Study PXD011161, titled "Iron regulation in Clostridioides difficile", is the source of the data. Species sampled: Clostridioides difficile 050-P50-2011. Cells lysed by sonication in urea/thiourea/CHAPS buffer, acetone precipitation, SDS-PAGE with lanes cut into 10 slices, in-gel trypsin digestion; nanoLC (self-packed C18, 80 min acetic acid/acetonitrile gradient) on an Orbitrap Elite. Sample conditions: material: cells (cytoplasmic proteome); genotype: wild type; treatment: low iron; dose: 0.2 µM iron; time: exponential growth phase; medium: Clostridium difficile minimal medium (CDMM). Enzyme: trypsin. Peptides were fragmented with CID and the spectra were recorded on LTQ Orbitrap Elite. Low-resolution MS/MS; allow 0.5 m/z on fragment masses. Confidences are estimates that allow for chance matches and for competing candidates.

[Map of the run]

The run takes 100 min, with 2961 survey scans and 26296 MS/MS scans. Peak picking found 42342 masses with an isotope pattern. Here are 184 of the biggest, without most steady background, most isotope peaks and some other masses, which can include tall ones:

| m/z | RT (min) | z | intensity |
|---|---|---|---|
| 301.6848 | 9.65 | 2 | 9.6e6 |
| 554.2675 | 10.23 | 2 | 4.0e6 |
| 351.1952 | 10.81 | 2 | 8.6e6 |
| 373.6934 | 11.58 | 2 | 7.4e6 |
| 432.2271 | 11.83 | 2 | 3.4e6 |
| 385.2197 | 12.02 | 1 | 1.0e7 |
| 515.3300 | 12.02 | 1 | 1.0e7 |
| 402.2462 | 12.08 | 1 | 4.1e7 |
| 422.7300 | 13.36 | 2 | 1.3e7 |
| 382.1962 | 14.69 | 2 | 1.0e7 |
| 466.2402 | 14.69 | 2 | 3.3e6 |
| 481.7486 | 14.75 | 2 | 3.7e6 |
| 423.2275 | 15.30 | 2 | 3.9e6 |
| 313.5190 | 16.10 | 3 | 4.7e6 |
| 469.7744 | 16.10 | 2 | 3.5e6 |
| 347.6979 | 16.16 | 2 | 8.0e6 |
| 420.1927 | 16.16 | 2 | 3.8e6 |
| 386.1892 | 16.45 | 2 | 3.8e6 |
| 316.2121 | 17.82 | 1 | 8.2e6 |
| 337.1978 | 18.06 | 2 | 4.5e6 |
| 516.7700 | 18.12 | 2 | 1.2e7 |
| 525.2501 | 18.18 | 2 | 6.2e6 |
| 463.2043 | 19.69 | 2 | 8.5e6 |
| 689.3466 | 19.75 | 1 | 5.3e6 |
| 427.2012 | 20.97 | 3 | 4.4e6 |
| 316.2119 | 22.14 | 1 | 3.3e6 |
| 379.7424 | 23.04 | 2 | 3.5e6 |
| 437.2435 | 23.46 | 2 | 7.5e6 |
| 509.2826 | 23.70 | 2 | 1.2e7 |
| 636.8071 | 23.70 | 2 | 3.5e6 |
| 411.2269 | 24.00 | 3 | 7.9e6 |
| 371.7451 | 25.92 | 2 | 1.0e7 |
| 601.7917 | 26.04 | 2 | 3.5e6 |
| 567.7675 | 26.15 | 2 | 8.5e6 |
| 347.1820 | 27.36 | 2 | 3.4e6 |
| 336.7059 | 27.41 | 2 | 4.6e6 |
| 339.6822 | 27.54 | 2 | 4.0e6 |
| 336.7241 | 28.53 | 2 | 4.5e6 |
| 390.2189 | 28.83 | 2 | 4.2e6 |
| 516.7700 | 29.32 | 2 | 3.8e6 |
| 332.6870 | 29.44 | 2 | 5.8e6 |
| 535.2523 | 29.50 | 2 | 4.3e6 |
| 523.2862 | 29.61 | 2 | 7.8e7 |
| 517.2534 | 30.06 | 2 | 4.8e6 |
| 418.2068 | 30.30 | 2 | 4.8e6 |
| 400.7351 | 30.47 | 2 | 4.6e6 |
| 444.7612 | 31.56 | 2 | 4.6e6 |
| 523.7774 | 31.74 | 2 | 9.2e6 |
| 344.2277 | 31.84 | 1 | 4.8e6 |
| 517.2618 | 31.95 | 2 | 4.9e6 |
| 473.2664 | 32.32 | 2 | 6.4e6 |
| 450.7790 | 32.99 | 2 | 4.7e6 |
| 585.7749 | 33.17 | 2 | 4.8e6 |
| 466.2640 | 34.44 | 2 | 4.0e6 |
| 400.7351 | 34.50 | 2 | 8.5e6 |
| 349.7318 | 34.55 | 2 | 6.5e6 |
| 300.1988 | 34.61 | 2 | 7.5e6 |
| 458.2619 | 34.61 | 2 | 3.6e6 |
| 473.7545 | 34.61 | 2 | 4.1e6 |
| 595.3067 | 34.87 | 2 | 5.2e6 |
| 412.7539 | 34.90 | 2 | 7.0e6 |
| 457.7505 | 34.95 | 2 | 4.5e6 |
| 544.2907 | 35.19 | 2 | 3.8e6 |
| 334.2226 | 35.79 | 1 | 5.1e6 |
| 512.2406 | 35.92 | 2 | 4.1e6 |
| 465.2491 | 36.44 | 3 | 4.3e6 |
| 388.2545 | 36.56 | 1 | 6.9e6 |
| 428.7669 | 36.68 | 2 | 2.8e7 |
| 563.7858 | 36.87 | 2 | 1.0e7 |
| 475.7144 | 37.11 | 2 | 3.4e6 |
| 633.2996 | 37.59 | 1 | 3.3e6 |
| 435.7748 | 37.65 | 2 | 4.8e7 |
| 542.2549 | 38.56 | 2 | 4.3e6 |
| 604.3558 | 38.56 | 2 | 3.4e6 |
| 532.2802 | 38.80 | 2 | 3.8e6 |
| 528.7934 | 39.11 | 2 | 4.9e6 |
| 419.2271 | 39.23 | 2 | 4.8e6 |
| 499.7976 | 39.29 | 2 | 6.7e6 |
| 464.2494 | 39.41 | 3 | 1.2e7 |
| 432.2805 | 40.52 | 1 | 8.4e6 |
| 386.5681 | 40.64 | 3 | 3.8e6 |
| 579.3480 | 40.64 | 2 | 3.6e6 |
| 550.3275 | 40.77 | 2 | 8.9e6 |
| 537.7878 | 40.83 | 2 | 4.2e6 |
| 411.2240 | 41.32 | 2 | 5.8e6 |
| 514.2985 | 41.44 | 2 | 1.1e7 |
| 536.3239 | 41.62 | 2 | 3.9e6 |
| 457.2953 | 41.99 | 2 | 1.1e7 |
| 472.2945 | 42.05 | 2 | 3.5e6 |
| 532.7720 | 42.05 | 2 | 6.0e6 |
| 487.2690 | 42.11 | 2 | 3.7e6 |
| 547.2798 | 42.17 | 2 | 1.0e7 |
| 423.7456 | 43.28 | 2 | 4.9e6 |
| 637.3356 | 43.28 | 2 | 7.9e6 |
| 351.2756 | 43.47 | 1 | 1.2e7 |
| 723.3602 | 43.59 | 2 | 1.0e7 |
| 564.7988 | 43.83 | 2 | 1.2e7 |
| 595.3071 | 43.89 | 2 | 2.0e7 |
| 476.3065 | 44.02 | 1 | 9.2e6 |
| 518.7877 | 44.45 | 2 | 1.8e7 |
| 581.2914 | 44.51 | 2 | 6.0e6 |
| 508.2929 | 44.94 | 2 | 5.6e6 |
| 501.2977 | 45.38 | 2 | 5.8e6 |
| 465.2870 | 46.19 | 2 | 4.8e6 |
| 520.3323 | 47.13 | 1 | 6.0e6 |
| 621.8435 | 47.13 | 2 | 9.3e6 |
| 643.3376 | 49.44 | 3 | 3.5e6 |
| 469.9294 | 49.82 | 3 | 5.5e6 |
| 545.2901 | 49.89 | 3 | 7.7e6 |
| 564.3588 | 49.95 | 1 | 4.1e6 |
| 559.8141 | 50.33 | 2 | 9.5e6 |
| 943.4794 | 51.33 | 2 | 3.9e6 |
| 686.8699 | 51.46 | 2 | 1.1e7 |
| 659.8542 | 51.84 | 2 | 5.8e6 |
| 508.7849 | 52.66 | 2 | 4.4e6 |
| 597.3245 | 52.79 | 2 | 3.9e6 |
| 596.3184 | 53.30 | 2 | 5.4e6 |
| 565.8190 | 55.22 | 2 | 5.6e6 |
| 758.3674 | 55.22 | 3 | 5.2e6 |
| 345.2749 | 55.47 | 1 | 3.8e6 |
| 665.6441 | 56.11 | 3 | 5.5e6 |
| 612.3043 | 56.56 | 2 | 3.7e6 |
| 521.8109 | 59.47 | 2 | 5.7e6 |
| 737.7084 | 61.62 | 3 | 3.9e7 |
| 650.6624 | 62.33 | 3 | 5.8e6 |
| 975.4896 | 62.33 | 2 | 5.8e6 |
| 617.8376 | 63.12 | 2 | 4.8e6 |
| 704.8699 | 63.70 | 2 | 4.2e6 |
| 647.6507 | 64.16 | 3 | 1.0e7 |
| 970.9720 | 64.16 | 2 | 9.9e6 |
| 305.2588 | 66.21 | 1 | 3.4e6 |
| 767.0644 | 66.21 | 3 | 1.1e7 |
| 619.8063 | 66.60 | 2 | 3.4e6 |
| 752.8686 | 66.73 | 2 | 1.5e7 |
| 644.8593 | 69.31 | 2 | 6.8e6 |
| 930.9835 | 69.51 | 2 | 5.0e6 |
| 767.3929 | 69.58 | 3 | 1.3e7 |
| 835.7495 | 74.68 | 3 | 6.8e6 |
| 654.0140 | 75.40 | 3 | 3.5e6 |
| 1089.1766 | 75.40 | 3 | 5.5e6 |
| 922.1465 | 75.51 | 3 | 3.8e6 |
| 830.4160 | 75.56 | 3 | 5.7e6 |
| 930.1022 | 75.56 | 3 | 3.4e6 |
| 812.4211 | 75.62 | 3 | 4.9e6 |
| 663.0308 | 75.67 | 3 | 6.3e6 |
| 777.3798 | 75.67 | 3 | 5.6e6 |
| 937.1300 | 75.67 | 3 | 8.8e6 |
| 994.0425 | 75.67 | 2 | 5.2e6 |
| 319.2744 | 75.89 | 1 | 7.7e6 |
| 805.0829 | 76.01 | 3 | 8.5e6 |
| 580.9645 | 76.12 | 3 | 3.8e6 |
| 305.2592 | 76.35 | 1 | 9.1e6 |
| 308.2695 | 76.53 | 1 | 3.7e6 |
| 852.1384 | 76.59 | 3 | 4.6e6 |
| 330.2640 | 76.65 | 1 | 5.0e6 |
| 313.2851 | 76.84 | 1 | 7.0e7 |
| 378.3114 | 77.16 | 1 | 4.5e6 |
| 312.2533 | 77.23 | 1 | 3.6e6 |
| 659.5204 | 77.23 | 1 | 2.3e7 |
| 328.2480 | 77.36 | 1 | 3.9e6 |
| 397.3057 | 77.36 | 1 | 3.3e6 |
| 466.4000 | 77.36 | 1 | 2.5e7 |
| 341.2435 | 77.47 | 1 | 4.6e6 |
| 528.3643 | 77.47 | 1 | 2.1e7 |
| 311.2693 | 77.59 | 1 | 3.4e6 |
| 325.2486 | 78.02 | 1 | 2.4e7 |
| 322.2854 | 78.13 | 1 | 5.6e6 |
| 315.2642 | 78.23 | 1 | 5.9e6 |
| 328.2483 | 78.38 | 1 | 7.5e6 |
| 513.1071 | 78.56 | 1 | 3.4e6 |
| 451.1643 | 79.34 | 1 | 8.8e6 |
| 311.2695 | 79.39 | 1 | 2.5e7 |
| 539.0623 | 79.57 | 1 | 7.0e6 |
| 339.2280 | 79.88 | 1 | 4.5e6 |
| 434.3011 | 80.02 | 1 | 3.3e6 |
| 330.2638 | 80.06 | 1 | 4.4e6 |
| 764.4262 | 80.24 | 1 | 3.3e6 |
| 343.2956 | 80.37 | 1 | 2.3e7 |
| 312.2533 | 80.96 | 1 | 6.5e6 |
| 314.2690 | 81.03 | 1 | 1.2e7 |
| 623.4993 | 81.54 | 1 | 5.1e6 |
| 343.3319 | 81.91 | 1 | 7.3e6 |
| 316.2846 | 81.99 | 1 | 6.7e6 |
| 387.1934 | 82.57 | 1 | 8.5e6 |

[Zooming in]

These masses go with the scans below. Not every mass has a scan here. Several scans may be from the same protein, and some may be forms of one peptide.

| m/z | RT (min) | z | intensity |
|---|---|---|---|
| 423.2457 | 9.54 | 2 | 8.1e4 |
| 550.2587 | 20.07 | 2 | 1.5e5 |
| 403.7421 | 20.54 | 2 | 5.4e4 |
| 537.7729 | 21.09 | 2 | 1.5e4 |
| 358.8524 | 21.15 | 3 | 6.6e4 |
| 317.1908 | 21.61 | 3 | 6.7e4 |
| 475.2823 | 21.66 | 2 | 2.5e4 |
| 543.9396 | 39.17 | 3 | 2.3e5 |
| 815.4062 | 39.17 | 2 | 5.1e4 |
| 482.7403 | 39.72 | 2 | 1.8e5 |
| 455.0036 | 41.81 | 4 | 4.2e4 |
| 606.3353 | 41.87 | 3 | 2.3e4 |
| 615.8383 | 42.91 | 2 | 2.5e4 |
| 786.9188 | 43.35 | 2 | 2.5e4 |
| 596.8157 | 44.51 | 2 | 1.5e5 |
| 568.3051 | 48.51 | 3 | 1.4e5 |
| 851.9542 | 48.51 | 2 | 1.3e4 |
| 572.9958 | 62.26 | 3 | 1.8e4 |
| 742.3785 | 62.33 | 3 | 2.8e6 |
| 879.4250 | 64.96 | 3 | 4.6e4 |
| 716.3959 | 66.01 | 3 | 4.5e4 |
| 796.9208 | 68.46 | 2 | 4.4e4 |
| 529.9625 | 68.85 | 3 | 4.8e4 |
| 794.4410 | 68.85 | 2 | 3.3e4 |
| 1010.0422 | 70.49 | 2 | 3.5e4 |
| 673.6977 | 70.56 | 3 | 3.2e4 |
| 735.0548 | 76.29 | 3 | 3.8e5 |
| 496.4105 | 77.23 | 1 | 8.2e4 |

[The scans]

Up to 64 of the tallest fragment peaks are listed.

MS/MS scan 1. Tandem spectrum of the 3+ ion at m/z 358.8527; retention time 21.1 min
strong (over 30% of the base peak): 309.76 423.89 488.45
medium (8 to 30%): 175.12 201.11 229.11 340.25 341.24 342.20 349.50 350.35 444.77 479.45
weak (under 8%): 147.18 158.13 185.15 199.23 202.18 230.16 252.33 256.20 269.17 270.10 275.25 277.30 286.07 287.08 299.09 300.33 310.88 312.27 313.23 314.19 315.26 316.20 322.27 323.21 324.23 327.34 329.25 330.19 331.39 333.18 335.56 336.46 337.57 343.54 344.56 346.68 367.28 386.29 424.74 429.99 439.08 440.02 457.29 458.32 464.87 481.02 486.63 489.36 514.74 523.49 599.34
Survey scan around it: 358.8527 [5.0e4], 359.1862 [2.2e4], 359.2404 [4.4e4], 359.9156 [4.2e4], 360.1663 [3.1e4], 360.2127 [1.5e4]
Identified fragments:
309.76,y5++
423.89,y7++
488.45,y8++
457.29,b4
479.45,y8-H2O++
229.11,b2 or b4++
Assignment: VELDDRAEK
Reliability: almost certain
From: Threonine--tRNA ligase (thrS, Q189B8)

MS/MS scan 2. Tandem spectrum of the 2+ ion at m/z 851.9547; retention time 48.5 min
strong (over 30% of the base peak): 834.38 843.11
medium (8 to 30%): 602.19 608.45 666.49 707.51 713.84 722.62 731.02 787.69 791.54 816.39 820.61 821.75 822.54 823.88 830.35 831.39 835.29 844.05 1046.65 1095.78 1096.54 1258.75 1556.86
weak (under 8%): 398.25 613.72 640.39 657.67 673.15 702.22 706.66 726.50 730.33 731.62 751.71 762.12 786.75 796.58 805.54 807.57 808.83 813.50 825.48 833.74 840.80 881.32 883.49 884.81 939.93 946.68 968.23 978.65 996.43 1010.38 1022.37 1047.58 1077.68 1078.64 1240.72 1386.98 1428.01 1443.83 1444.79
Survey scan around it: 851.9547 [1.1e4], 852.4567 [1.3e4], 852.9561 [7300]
Identified fragments:
608.45,y5
707.51,y6
820.61,y7
1046.65,y9
602.19,y10++
666.49,y11++
731.02,y12++
787.69,y13++
883.49,b7
1095.78,b9
1258.75,b10
1556.86,b13
640.39,b5-NH3
978.65,b8-H2O
1077.68,b9-H2O
1078.64,b9-NH3
1240.72,b10-H2O
726.50,a6
843.11,p-H2O++
1047.58,y9 isotope
Assignment: EIEERPEIVYQGIK
Reliability: almost certain
From: Electron transfer protein (prdC, A0AAX3H034)

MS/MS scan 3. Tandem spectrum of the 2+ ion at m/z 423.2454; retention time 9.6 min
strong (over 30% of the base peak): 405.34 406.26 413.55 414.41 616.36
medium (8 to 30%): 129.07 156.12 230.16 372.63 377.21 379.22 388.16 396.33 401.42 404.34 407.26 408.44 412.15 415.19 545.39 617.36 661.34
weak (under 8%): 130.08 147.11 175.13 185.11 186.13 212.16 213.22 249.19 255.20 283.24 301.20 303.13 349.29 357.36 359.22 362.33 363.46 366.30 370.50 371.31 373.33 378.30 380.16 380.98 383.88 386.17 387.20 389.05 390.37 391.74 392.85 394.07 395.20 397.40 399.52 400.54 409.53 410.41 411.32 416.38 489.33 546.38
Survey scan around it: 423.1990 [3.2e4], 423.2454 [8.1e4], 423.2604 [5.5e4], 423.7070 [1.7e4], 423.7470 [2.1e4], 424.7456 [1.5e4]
Identified fragments:
175.13,y1
303.13,y2
545.39,y4
616.36,y5
230.16,b2
301.20,b3
212.16,b2-H2O
283.24,b3-H2O
412.15,b4-H2O
414.41,p-H2O++
546.38,y4 isotope
617.36,y5 isotope
Assignment: TKAEIQR
Reliability: highly likely

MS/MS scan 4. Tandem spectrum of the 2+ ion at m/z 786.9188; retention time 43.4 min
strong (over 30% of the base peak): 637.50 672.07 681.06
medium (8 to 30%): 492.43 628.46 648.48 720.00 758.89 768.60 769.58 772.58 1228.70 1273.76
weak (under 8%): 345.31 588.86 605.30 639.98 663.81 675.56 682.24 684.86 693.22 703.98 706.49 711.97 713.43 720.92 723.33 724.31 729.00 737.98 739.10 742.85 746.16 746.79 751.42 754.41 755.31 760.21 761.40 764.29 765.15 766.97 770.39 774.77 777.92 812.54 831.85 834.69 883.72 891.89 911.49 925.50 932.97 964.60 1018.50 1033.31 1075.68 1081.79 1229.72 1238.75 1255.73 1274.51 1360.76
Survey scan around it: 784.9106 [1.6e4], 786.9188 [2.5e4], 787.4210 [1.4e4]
Identified fragments:
345.31,y3
492.43,y4
648.48,y6
1075.68,y10
588.86,y11++
1273.76,y12
637.50,y12++
1360.76,y13
681.06,y13++
812.54,b8
1081.79,b11
1228.70,b12
1255.73,y12-H2O
628.46,y12-H2O++
672.07,y13-H2O++
964.60,b10-H2O
1229.72,b12 isotope
Assignment: VLSPTGEQLGVM[Oxidation]PTK
Reliability: almost certain
From: Translation initiation factor IF-3 (infC, A0A9P3YUK4)

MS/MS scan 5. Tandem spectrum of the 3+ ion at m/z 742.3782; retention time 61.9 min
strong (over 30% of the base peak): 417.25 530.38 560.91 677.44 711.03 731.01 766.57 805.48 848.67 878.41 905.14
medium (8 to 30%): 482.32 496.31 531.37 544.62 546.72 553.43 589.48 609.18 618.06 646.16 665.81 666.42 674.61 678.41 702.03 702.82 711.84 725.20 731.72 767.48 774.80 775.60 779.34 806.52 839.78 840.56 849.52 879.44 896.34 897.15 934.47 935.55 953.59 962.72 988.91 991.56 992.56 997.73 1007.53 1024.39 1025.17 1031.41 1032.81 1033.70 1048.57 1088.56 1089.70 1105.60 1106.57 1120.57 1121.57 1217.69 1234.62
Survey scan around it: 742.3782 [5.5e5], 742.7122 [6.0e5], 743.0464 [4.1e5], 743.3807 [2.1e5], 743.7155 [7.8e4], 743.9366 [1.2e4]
Identified fragments: none
Assignment: unknown

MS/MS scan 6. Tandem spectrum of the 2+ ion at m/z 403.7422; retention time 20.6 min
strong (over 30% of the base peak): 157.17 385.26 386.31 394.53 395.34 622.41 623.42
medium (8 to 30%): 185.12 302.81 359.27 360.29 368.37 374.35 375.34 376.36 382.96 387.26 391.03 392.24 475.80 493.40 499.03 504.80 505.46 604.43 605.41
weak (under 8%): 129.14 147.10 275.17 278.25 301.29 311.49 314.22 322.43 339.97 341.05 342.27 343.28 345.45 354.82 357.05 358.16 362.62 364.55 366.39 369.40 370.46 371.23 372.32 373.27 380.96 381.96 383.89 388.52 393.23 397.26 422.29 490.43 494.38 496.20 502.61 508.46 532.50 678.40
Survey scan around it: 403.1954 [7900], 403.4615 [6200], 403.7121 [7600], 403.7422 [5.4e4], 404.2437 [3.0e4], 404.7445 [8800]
Identified fragments:
147.10,y1
275.17,y2
422.29,y3
493.40,y4
622.41,y5
368.37,y6++
185.12,b2
314.22,b3
385.26,b4
129.14,y1-H2O
604.43,y5-H2O
157.17,a2
394.53,p-H2O++
494.38,y4 isotope
623.42,y5 isotope
Assignment: AIEAFKK
Reliability: almost certain
From: Electron transfer protein (prdC, A0AAX3H034)

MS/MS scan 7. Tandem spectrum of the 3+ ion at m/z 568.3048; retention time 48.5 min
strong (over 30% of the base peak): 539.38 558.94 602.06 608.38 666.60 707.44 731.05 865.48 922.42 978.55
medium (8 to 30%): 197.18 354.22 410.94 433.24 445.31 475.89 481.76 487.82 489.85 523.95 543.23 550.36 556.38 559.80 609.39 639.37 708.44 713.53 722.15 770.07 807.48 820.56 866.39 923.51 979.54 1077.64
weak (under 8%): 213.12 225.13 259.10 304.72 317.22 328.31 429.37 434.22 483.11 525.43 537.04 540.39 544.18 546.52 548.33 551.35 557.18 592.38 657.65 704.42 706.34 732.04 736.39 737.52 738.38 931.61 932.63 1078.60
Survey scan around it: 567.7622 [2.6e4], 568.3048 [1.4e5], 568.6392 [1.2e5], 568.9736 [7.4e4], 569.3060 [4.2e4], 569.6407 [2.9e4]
Same neutral mass as scan 2, at another charge and at about the same time. Shared peaks include that scan's y5, y6, y7, y10++, y11++ and y12++.
Identified fragments:
317.22,y3
445.31,y4
608.38,y5
304.72,y5++
707.44,y6
820.56,y7
410.94,y7++
523.95,y9++
602.06,y10++
666.60,y11++
731.05,y12++
487.82,y12+++
548.33,b9++
931.61,y8-H2O
225.13,b2-H2O
639.37,b5-H2O
736.39,b6-H2O
433.24,b7-H2O++
489.85,b8-H2O++
1077.64,b9-H2O
539.38,b9-H2O++
713.53,b12-H2O++
770.07,b13-H2O++
354.22,b3-H2O or y6++
722.15,y12-H2O++ or b12++
609.39,y5 isotope
708.44,y6 isotope
1078.60,b9-H2O isotope
Assignment: EIEERPEIVYQGIK
Reliability: almost certain
From: Electron transfer protein (prdC, A0AAX3H034)

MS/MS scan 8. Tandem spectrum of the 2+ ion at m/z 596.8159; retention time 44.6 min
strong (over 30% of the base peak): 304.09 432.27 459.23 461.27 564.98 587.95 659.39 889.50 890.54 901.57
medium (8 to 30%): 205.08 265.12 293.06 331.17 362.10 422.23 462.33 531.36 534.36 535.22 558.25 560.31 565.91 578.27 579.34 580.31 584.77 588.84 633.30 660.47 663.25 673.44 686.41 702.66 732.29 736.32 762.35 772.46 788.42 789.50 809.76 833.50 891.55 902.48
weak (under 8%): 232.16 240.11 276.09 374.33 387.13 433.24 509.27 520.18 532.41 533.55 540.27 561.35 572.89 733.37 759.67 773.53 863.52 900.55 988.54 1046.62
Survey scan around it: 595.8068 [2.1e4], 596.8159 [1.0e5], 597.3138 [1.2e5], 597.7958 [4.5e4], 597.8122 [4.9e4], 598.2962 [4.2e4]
Identified fragments:
374.33,y3
461.27,y4
560.31,y5
673.44,y6
788.42,y7
889.50,y8
988.54,y9
205.08,b2
304.09,b3
520.18,b5
633.30,b6
732.29,b7
1046.62,b10
387.13,b4-H2O
900.55,b9-H2O
276.09,a3
587.95,p-H2O++
462.33,y4 isotope
561.35,y5 isotope
733.37,b7 isotope
789.50,y7 isotope
890.54,y8 isotope
Assignment: M[Oxidation]GVTDIVSVQK
Reliability: almost certain
From: Electron transfer protein (prdC, A0AAX3H034)

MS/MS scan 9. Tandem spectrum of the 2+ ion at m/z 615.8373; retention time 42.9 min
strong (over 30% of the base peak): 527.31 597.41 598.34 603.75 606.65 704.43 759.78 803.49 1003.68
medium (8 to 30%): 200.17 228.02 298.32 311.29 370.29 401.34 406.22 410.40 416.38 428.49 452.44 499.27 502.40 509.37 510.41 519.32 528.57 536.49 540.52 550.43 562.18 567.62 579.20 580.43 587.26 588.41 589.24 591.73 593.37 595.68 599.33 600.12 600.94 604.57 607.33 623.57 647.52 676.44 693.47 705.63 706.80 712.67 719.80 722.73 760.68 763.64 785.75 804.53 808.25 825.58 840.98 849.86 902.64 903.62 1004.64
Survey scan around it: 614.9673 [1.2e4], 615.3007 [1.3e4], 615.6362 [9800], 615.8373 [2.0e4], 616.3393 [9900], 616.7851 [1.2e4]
Identified fragments:
406.22,y4
519.32,y5
647.52,y6
704.43,y7
803.49,y8
902.64,y9
1003.68,y10
228.02,b2
428.49,b4
527.31,b5
825.58,b8
311.29,b3-H2O
410.40,b4-H2O
509.37,b5-H2O
200.17,a2
502.40,y10++ or y5-NH3
606.65,p-H2O++
705.63,y7 isotope
804.53,y8 isotope
1004.64,y10 isotope
Assignment: NITVVGQLN[Deamidated]SGK
Reliability: highly likely
From: Electron transfer protein (prdC, A0AAX3H034)

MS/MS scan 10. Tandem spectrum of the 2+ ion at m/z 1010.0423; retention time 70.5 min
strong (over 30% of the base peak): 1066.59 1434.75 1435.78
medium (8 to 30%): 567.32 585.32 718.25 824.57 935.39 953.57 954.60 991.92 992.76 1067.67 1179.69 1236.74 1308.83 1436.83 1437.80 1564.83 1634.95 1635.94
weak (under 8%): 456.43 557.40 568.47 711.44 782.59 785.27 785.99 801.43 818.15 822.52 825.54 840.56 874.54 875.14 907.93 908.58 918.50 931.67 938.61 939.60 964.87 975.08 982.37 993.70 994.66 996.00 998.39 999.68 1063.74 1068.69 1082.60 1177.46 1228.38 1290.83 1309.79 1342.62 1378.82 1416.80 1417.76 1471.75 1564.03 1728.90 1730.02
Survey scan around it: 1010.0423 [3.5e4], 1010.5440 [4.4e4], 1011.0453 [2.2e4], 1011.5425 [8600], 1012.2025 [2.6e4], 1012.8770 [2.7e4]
Identified fragments:
711.44,y7
824.57,y8
938.61,y9
1066.59,y11
1179.69,y12
1236.74,y13
1434.75,y15
718.25,y15++
782.59,y16++
1634.95,y17
818.15,y17++
874.54,y18++
456.43,b5
585.32,b6
840.56,b9
953.57,b10
1308.83,b14
1471.75,b15
1728.90,b18
1416.80,y15-H2O
1417.76,y15-NH3
567.32,b6-H2O
822.52,b9-H2O
1063.74,b12-H2O
1290.83,b14-H2O
557.40,a6
568.47,b6-H2O isotope
825.54,y8 isotope
939.60,y9 isotope
954.60,b10 isotope
1067.67,y11 isotope
1309.79,b14 isotope
1435.78,y15 isotope
1635.94,y17 isotope
Assignment: GTLIAEPTGLGANIYASVSGK
Reliability: almost certain
From: Electron transfer protein (prdC, A0AAX3H034)

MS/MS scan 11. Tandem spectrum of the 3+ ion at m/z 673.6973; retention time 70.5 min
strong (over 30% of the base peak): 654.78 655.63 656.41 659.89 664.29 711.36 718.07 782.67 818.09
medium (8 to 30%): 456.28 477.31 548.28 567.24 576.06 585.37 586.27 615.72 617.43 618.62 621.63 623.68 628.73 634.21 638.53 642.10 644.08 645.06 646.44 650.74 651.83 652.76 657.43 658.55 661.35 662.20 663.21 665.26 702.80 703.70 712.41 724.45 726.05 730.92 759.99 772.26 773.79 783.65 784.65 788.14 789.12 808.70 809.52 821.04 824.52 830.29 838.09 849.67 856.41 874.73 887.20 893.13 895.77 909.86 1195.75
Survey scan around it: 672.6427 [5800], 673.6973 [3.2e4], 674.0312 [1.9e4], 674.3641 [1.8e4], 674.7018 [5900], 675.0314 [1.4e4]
Same neutral mass as scan 10, in a different charge state and at about the same time. Recurring here: scan 10's b5, b6, y7, y8, y15++, y16++, y17++ and y18++.
Identified fragments:
548.28,y6
711.36,y7
824.52,y8
718.07,y15++
782.67,y16++
818.09,y17++
874.73,y18++
456.28,b5
585.37,b6
1195.75,b13
654.78,b14++
664.29,b7-H2O
477.31,y5 or b10++
665.26,b7-H2O isotope
712.41,y7 isotope
Assignment: GTLIAEPTGLGANIYASVSGK
Reliability: highly likely
From: Electron transfer protein (prdC, A0AAX3H034)

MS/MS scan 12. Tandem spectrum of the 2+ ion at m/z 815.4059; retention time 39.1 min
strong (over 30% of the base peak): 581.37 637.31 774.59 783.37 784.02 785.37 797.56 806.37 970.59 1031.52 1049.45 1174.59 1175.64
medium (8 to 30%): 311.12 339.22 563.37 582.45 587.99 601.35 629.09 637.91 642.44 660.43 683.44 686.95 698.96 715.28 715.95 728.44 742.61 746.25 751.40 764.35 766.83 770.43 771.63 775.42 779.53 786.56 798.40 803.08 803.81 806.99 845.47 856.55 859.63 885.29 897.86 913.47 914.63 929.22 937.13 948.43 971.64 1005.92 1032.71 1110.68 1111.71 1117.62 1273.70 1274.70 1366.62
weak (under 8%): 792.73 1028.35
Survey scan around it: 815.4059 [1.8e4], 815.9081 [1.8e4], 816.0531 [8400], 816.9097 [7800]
Identified fragments:
581.37,y5
728.44,y6
785.37,y7
856.55,y8
913.47,y9
970.59,y10
1117.62,y11
1174.59,y12
587.99,y12++
1273.70,y13
637.31,y13++
686.95,y14++
660.43,b7
845.47,b10
1049.45,b12
563.37,y5-H2O
339.22,b4-H2O
1031.52,b12-H2O
1366.62,b15-H2O
806.37,p-H2O++
582.45,y5 isotope
786.56,y7 isotope
971.64,y10 isotope
1032.71,b12-H2O isotope
1175.64,y12 isotope
1274.70,y13 isotope
Assignment: EAGVVGM[Oxidation]GGAGFPTHVK
Reliability: almost certain
From: Electron transfer protein (prdC, A0AAX3H034)

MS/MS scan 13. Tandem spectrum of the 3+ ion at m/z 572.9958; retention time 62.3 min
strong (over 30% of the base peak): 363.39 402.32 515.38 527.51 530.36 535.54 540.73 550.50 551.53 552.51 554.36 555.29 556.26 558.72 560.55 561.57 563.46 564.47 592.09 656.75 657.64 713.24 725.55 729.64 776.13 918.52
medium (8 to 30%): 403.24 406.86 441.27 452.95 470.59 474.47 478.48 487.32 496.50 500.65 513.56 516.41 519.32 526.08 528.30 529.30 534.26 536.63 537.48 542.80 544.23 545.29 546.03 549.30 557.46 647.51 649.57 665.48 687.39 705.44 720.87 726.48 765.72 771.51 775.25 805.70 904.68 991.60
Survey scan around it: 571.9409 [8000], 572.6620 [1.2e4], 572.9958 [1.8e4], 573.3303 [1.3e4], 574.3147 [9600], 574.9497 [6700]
Identified fragments:
402.32,y3
515.38,y4
725.55,y6
406.86,y7++
904.68,b8
452.95,b8++
991.60,b9
496.50,b9++
771.51,b14++
516.41,y4 isotope
726.48,y6 isotope
Assignment: KAGYIEIESPIILNR isolated at M+1
Reliability: about even
Close rivals: AGYIEIESPIILNRK isolated at M+1 (about even)
The fragments do not clearly separate these candidates.
From: Threonine--tRNA ligase (thrS, Q189B8), if the peptide is right

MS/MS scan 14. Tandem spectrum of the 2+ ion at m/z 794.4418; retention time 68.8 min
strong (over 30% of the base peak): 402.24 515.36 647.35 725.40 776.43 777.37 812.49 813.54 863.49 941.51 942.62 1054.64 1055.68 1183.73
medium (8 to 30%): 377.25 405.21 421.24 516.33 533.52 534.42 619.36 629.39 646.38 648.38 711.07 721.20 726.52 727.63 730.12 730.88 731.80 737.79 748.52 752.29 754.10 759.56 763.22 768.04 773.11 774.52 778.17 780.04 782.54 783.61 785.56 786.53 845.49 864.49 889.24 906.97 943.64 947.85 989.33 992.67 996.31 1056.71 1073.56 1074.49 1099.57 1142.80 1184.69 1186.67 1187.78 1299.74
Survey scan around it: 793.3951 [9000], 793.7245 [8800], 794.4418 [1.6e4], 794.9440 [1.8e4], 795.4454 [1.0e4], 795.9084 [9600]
Identified fragments:
402.24,y3
515.36,y4
725.40,y6
812.49,y7
941.51,y8
1054.64,y9
1183.73,y10
405.21,b4
647.35,b6
776.43,b7
863.49,b8
1073.56,b10
1186.67,b11
1299.74,b12
629.39,b6-H2O
845.49,b8-H2O
377.25,a4
619.36,a6
785.56,p-H2O++
648.38,b6 isotope
726.52,y6 isotope
777.37,b7 isotope
813.54,y7 isotope
864.49,b8 isotope
942.62,y8 isotope
1055.68,y9 isotope
1074.49,b10 isotope
1184.69,y10 isotope
Assignment: AGYIEIESPIILNR
Reliability: almost certain
From: Threonine--tRNA ligase (thrS, Q189B8)

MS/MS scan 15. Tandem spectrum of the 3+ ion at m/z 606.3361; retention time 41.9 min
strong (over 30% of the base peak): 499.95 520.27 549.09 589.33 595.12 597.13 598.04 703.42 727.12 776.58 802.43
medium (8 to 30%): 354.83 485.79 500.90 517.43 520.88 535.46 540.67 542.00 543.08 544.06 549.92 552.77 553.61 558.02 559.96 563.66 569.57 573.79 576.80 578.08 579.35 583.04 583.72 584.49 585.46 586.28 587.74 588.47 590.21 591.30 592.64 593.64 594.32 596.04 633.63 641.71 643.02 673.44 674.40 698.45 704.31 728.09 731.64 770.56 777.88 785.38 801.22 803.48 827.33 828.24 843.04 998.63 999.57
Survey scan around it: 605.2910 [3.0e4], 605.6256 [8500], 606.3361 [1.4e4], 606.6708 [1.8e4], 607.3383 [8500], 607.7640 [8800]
Identified fragments:
517.43,y5
703.42,y7
802.43,y8
998.63,y10
499.95,y10++
698.45,y14++
727.12,y15++
776.58,y16++
704.31,y7 isotope
803.48,y8 isotope
999.57,y10 isotope
Assignment: QHVGGPDKPVVSVGDVVK
Reliability: highly likely
From: Electron transfer protein (prdC, A0AAX3H034)

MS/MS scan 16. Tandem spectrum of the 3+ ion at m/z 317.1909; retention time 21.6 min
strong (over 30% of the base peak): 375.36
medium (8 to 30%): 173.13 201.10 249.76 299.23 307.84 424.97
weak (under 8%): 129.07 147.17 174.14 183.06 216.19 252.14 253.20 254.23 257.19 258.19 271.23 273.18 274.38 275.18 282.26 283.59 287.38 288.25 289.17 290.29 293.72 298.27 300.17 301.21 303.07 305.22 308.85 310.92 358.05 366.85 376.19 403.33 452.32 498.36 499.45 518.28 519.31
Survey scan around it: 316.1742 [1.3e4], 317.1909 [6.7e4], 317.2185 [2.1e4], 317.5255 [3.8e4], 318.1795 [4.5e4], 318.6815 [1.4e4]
Identified fragments:
498.36,y4
249.76,y4++
375.36,y6++
424.97,y7++
201.10,b2
452.32,b4
298.27,b3-NH3
173.13,a2
499.45,y4 isotope
Assignment: TVNHPLIR
Reliability: almost certain
From: Electron transfer protein (prdC, A0AAX3H034)

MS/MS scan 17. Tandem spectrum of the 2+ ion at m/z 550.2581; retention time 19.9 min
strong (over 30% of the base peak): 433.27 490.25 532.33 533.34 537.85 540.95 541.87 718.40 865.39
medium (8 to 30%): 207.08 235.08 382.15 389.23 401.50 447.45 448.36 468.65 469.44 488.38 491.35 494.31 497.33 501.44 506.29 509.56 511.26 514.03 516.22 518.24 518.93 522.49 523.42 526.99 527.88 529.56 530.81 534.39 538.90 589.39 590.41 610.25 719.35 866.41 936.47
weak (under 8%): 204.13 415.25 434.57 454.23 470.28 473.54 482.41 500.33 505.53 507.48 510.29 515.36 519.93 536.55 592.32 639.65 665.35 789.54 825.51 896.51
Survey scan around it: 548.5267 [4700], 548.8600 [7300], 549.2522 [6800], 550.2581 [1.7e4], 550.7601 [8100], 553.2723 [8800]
Identified fragments:
204.13,y2
389.23,y4
490.25,y5
589.39,y6
718.40,y7
865.39,y8
433.27,y8++
936.47,y9
235.08,b2
382.15,b3
511.26,b4
610.25,b5
825.51,b7
896.51,b8
592.32,b5-H2O
207.08,a2
540.95,p-H2O++
491.35,y5 isotope
590.41,y6 isotope
719.35,y7 isotope
866.41,y8 isotope
Assignment: YAM[Oxidation]EVTNAGK
Reliability: almost certain
From: Electron transfer protein (prdC, A0AAX3H034)

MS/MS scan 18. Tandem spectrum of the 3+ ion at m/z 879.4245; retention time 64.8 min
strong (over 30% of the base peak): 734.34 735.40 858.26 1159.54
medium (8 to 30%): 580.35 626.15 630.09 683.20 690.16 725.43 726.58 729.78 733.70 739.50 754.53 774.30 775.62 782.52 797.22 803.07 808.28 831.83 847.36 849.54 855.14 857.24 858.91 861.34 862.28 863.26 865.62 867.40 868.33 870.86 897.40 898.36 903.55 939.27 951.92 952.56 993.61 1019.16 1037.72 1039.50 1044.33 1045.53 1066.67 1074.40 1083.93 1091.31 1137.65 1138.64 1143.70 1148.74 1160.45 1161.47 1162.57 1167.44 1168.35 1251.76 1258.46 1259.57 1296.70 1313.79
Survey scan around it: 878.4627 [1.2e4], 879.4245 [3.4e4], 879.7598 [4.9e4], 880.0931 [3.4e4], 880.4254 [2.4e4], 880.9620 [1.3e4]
Identified fragments:
734.34,y6
897.40,y7
1044.33,y8
1159.54,y9
1258.46,y10
1148.74,y20++
690.16,b13++
739.50,b14++
797.22,b15++
951.92,b17++
735.40,y6 isotope
898.36,y7 isotope
1160.45,y9 isotope
1259.57,y10 isotope
Assignment: VIKPGDNIEVAELVDM[Oxidation]YPM[Oxidation]GEER
Reliability: highly likely
From: Electron transfer protein (prdC, A0AAX3H034)

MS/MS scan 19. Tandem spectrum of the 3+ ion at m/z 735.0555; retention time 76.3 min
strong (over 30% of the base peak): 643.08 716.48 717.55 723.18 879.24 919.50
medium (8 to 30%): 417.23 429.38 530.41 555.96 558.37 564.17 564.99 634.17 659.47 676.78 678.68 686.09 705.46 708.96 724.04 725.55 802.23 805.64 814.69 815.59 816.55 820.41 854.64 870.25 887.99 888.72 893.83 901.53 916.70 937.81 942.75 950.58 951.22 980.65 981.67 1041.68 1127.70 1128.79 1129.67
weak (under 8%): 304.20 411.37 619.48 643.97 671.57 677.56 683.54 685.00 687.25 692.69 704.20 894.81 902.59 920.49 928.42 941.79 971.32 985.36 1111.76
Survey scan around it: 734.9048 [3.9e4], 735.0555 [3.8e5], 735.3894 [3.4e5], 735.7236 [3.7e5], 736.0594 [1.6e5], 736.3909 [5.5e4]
Identified fragments:
304.20,y2
417.23,y3
530.41,y4
659.47,y5
716.48,y6
815.59,y7
916.70,y8
643.08,y12++
692.69,y13++
814.69,y15++
887.99,y16++
937.81,y17++
429.38,b4
705.46,b6
820.41,b7
919.50,b8
1129.67,b10
950.58,b18++
683.54,y13-H2O++
805.64,y15-H2O++
879.24,y16-H2O++
411.37,b4-H2O
558.37,b5-H2O
901.53,b8-H2O
686.09,b13-H2O++
941.79,b18-H2O++
717.55,y6 isotope
816.55,y7 isotope
902.59,b8-H2O isotope
920.49,b8 isotope
Assignment: ESIVFEDVPIGTTVGELIER
Reliability: almost certain
From: Electron transfer protein (prdC, A0AAX3H034)

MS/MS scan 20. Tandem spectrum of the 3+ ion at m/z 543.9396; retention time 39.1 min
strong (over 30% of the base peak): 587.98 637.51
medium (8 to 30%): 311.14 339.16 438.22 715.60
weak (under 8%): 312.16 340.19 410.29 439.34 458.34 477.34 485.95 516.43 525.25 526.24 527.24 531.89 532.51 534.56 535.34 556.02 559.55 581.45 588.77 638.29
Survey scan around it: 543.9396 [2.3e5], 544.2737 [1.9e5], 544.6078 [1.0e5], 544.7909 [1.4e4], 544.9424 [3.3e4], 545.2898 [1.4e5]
The same neutral mass as scan 12, in a different charge state and at about the same time. Recurring here: scan 12's y5, y12++ and y13++.
Identified fragments:
581.45,y5
485.95,y10++
559.55,y11++
587.98,y12++
637.51,y13++
715.60,y15++
525.25,b12++
339.16,b4-H2O
438.22,b5-H2O
439.34,b5-H2O isotope
Assignment: EAGVVGM[Oxidation]GGAGFPTHVK
Reliability: highly likely
From: Electron transfer protein (prdC, A0AAX3H034)

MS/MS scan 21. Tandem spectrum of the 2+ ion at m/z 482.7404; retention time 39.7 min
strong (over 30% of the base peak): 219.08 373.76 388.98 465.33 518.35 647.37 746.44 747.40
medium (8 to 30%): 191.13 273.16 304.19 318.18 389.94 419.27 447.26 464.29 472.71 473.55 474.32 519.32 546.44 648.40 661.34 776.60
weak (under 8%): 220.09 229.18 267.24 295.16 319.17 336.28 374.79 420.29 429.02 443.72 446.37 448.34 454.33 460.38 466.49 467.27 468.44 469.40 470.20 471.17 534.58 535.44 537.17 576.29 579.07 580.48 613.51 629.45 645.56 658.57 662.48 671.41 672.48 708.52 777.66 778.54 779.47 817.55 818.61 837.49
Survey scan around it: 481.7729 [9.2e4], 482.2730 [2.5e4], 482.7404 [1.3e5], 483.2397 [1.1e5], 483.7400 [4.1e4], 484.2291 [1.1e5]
Identified fragments:
304.19,y2
419.27,y3
518.35,y4
647.37,y5
746.44,y6
373.76,y6++
817.55,y7
219.08,b2
318.18,b3
447.26,b4
546.44,b5
661.34,b6
191.13,a2
420.29,y3 isotope
448.34,b4 isotope
519.32,y4 isotope
648.40,y5 isotope
662.48,b6 isotope
747.40,y6 isotope
818.61,y7 isotope
Assignment: FAVEVDER
Reliability: almost certain
From: Ion-translocating oxidoreductase complex subunit B (rnfB, Q18B01)

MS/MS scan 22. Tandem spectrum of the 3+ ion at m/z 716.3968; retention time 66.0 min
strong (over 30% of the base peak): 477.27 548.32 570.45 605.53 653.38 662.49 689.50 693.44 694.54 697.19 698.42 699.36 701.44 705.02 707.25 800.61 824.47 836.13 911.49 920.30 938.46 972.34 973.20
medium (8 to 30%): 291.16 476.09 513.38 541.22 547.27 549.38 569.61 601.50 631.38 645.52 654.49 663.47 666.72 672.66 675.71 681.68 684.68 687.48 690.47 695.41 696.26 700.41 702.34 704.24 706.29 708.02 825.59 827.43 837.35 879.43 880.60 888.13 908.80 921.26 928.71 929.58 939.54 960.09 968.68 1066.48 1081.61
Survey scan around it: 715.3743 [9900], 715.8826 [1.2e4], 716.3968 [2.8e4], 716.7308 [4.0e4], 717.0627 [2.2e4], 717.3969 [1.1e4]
Relative to scan 10, the neutral mass is about 128.10 Da heavier. Recurring here: scan 10's y8, y9 and y11. Moved by the same mass: scan 10's b9 to 968.68 (b10 here), b10 to 1081.61 (b11 here).
Identified fragments:
291.16,y3
477.27,y5
548.32,y6
824.47,y8
938.46,y9
1066.48,y11
513.38,b5
911.49,b9
968.68,b10
1081.61,b11
541.22,b11++
605.53,b13++
662.49,b14++
800.61,b16++
836.13,b17++
879.43,b18++
549.38,y6 isotope
825.59,y8 isotope
939.54,y9 isotope
Assignment: KGTLIAEPTGLGANIYASVSGK
Reliability: almost certain
From: Electron transfer protein (prdC, A0AAX3H034)

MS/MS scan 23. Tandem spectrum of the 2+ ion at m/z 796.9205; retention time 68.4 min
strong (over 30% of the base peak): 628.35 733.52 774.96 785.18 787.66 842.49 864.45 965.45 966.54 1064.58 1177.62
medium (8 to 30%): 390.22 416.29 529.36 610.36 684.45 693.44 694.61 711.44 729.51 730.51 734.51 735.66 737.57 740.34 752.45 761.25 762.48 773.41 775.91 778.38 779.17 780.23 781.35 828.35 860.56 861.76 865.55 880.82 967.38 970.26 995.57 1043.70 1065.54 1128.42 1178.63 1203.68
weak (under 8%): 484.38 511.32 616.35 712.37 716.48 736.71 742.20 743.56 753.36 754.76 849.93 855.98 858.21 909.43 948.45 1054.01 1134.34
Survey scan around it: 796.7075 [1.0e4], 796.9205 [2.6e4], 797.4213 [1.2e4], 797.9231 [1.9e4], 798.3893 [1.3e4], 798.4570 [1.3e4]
Identified fragments:
390.22,y3
733.52,y6
864.45,y7
965.45,y8
1064.58,y9
1177.62,y10
416.29,b5
529.36,b6
628.35,b7
729.51,b8
860.56,b9
1203.68,b12
716.48,y6-NH3
948.45,y8-NH3
511.32,b6-H2O
610.36,b7-H2O
711.44,b8-H2O
842.49,b9-H2O
787.66,p-H2O++
712.37,b8-H2O isotope
730.51,b8 isotope
734.51,y6 isotope
861.76,b9 isotope
865.55,y7 isotope
966.54,y8 isotope
1065.54,y9 isotope
1178.63,y10 isotope
Assignment: TSGGIIVTMPFVNEK
Reliability: highly likely
From: Electron transfer protein (prdC, A0AAX3H034)

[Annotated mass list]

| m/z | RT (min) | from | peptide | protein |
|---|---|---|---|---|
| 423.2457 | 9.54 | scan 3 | TKAEIQR | - |
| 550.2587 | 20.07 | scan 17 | YAM[Oxidation]EVTNAGK | prdC |
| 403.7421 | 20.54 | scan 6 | AIEAFKK | prdC |
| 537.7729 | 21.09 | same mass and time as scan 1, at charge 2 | VELDDRAEK | thrS |
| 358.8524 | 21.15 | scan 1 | VELDDRAEK | thrS |
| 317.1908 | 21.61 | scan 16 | TVNHPLIR | prdC |
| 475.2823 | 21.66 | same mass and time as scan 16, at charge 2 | TVNHPLIR | prdC |
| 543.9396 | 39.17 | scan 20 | EAGVVGM[Oxidation]GGAGFPTHVK | prdC |
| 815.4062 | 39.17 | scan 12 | EAGVVGM[Oxidation]GGAGFPTHVK | prdC |
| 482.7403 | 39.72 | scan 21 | FAVEVDER | rnfB |
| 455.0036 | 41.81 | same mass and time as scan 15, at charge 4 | QHVGGPDKPVVSVGDVVK | prdC |
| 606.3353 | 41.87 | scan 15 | QHVGGPDKPVVSVGDVVK | prdC |
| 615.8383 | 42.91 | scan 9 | NITVVGQLN[Deamidated]SGK | prdC |
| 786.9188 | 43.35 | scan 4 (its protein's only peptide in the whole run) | VLSPTGEQLGVM[Oxidation]PTK | infC (rests on one peptide) |
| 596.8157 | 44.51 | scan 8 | M[Oxidation]GVTDIVSVQK | prdC |
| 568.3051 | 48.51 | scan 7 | EIEERPEIVYQGIK | prdC |
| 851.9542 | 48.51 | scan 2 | EIEERPEIVYQGIK | prdC |
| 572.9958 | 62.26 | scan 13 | KAGYIEIESPIILNR isolated at M+1 (uncertain) | thrS, if the peptide is right |
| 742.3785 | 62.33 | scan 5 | unlabelled | - |
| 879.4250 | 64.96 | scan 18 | VIKPGDNIEVAELVDM[Oxidation]YPM[Oxidation]GEER | prdC |
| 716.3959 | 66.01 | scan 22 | KGTLIAEPTGLGANIYASVSGK | prdC |
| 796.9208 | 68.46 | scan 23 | TSGGIIVTMPFVNEK | prdC |
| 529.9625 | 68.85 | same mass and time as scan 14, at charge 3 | AGYIEIESPIILNR | thrS |
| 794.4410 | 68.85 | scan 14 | AGYIEIESPIILNR | thrS |
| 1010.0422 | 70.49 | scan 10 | GTLIAEPTGLGANIYASVSGK | prdC |
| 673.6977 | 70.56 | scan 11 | GTLIAEPTGLGANIYASVSGK | prdC |
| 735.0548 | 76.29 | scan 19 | ESIVFEDVPIGTTVGELIER | prdC |
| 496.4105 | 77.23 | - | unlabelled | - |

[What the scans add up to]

- Scans 1 and 14: 2 peptides of Threonine--tRNA ligase (thrS, Q189B8). These scans cover residues 287-300 and 567-575 of its 639 residues. Scan 13 may belong here too.
- Scans 2, 6, 7, 8, 9, 10, 11, 12, 15, 16, 17, 18, 19, 20, 22 and 23: 13 peptides of Electron transfer protein (prdC, A0AAX3H034). These scans cover residues 11-50, 85-101, 128-151, 163-192, 239-270, 301-315, 339-349 and 419-426 of its 437 residues.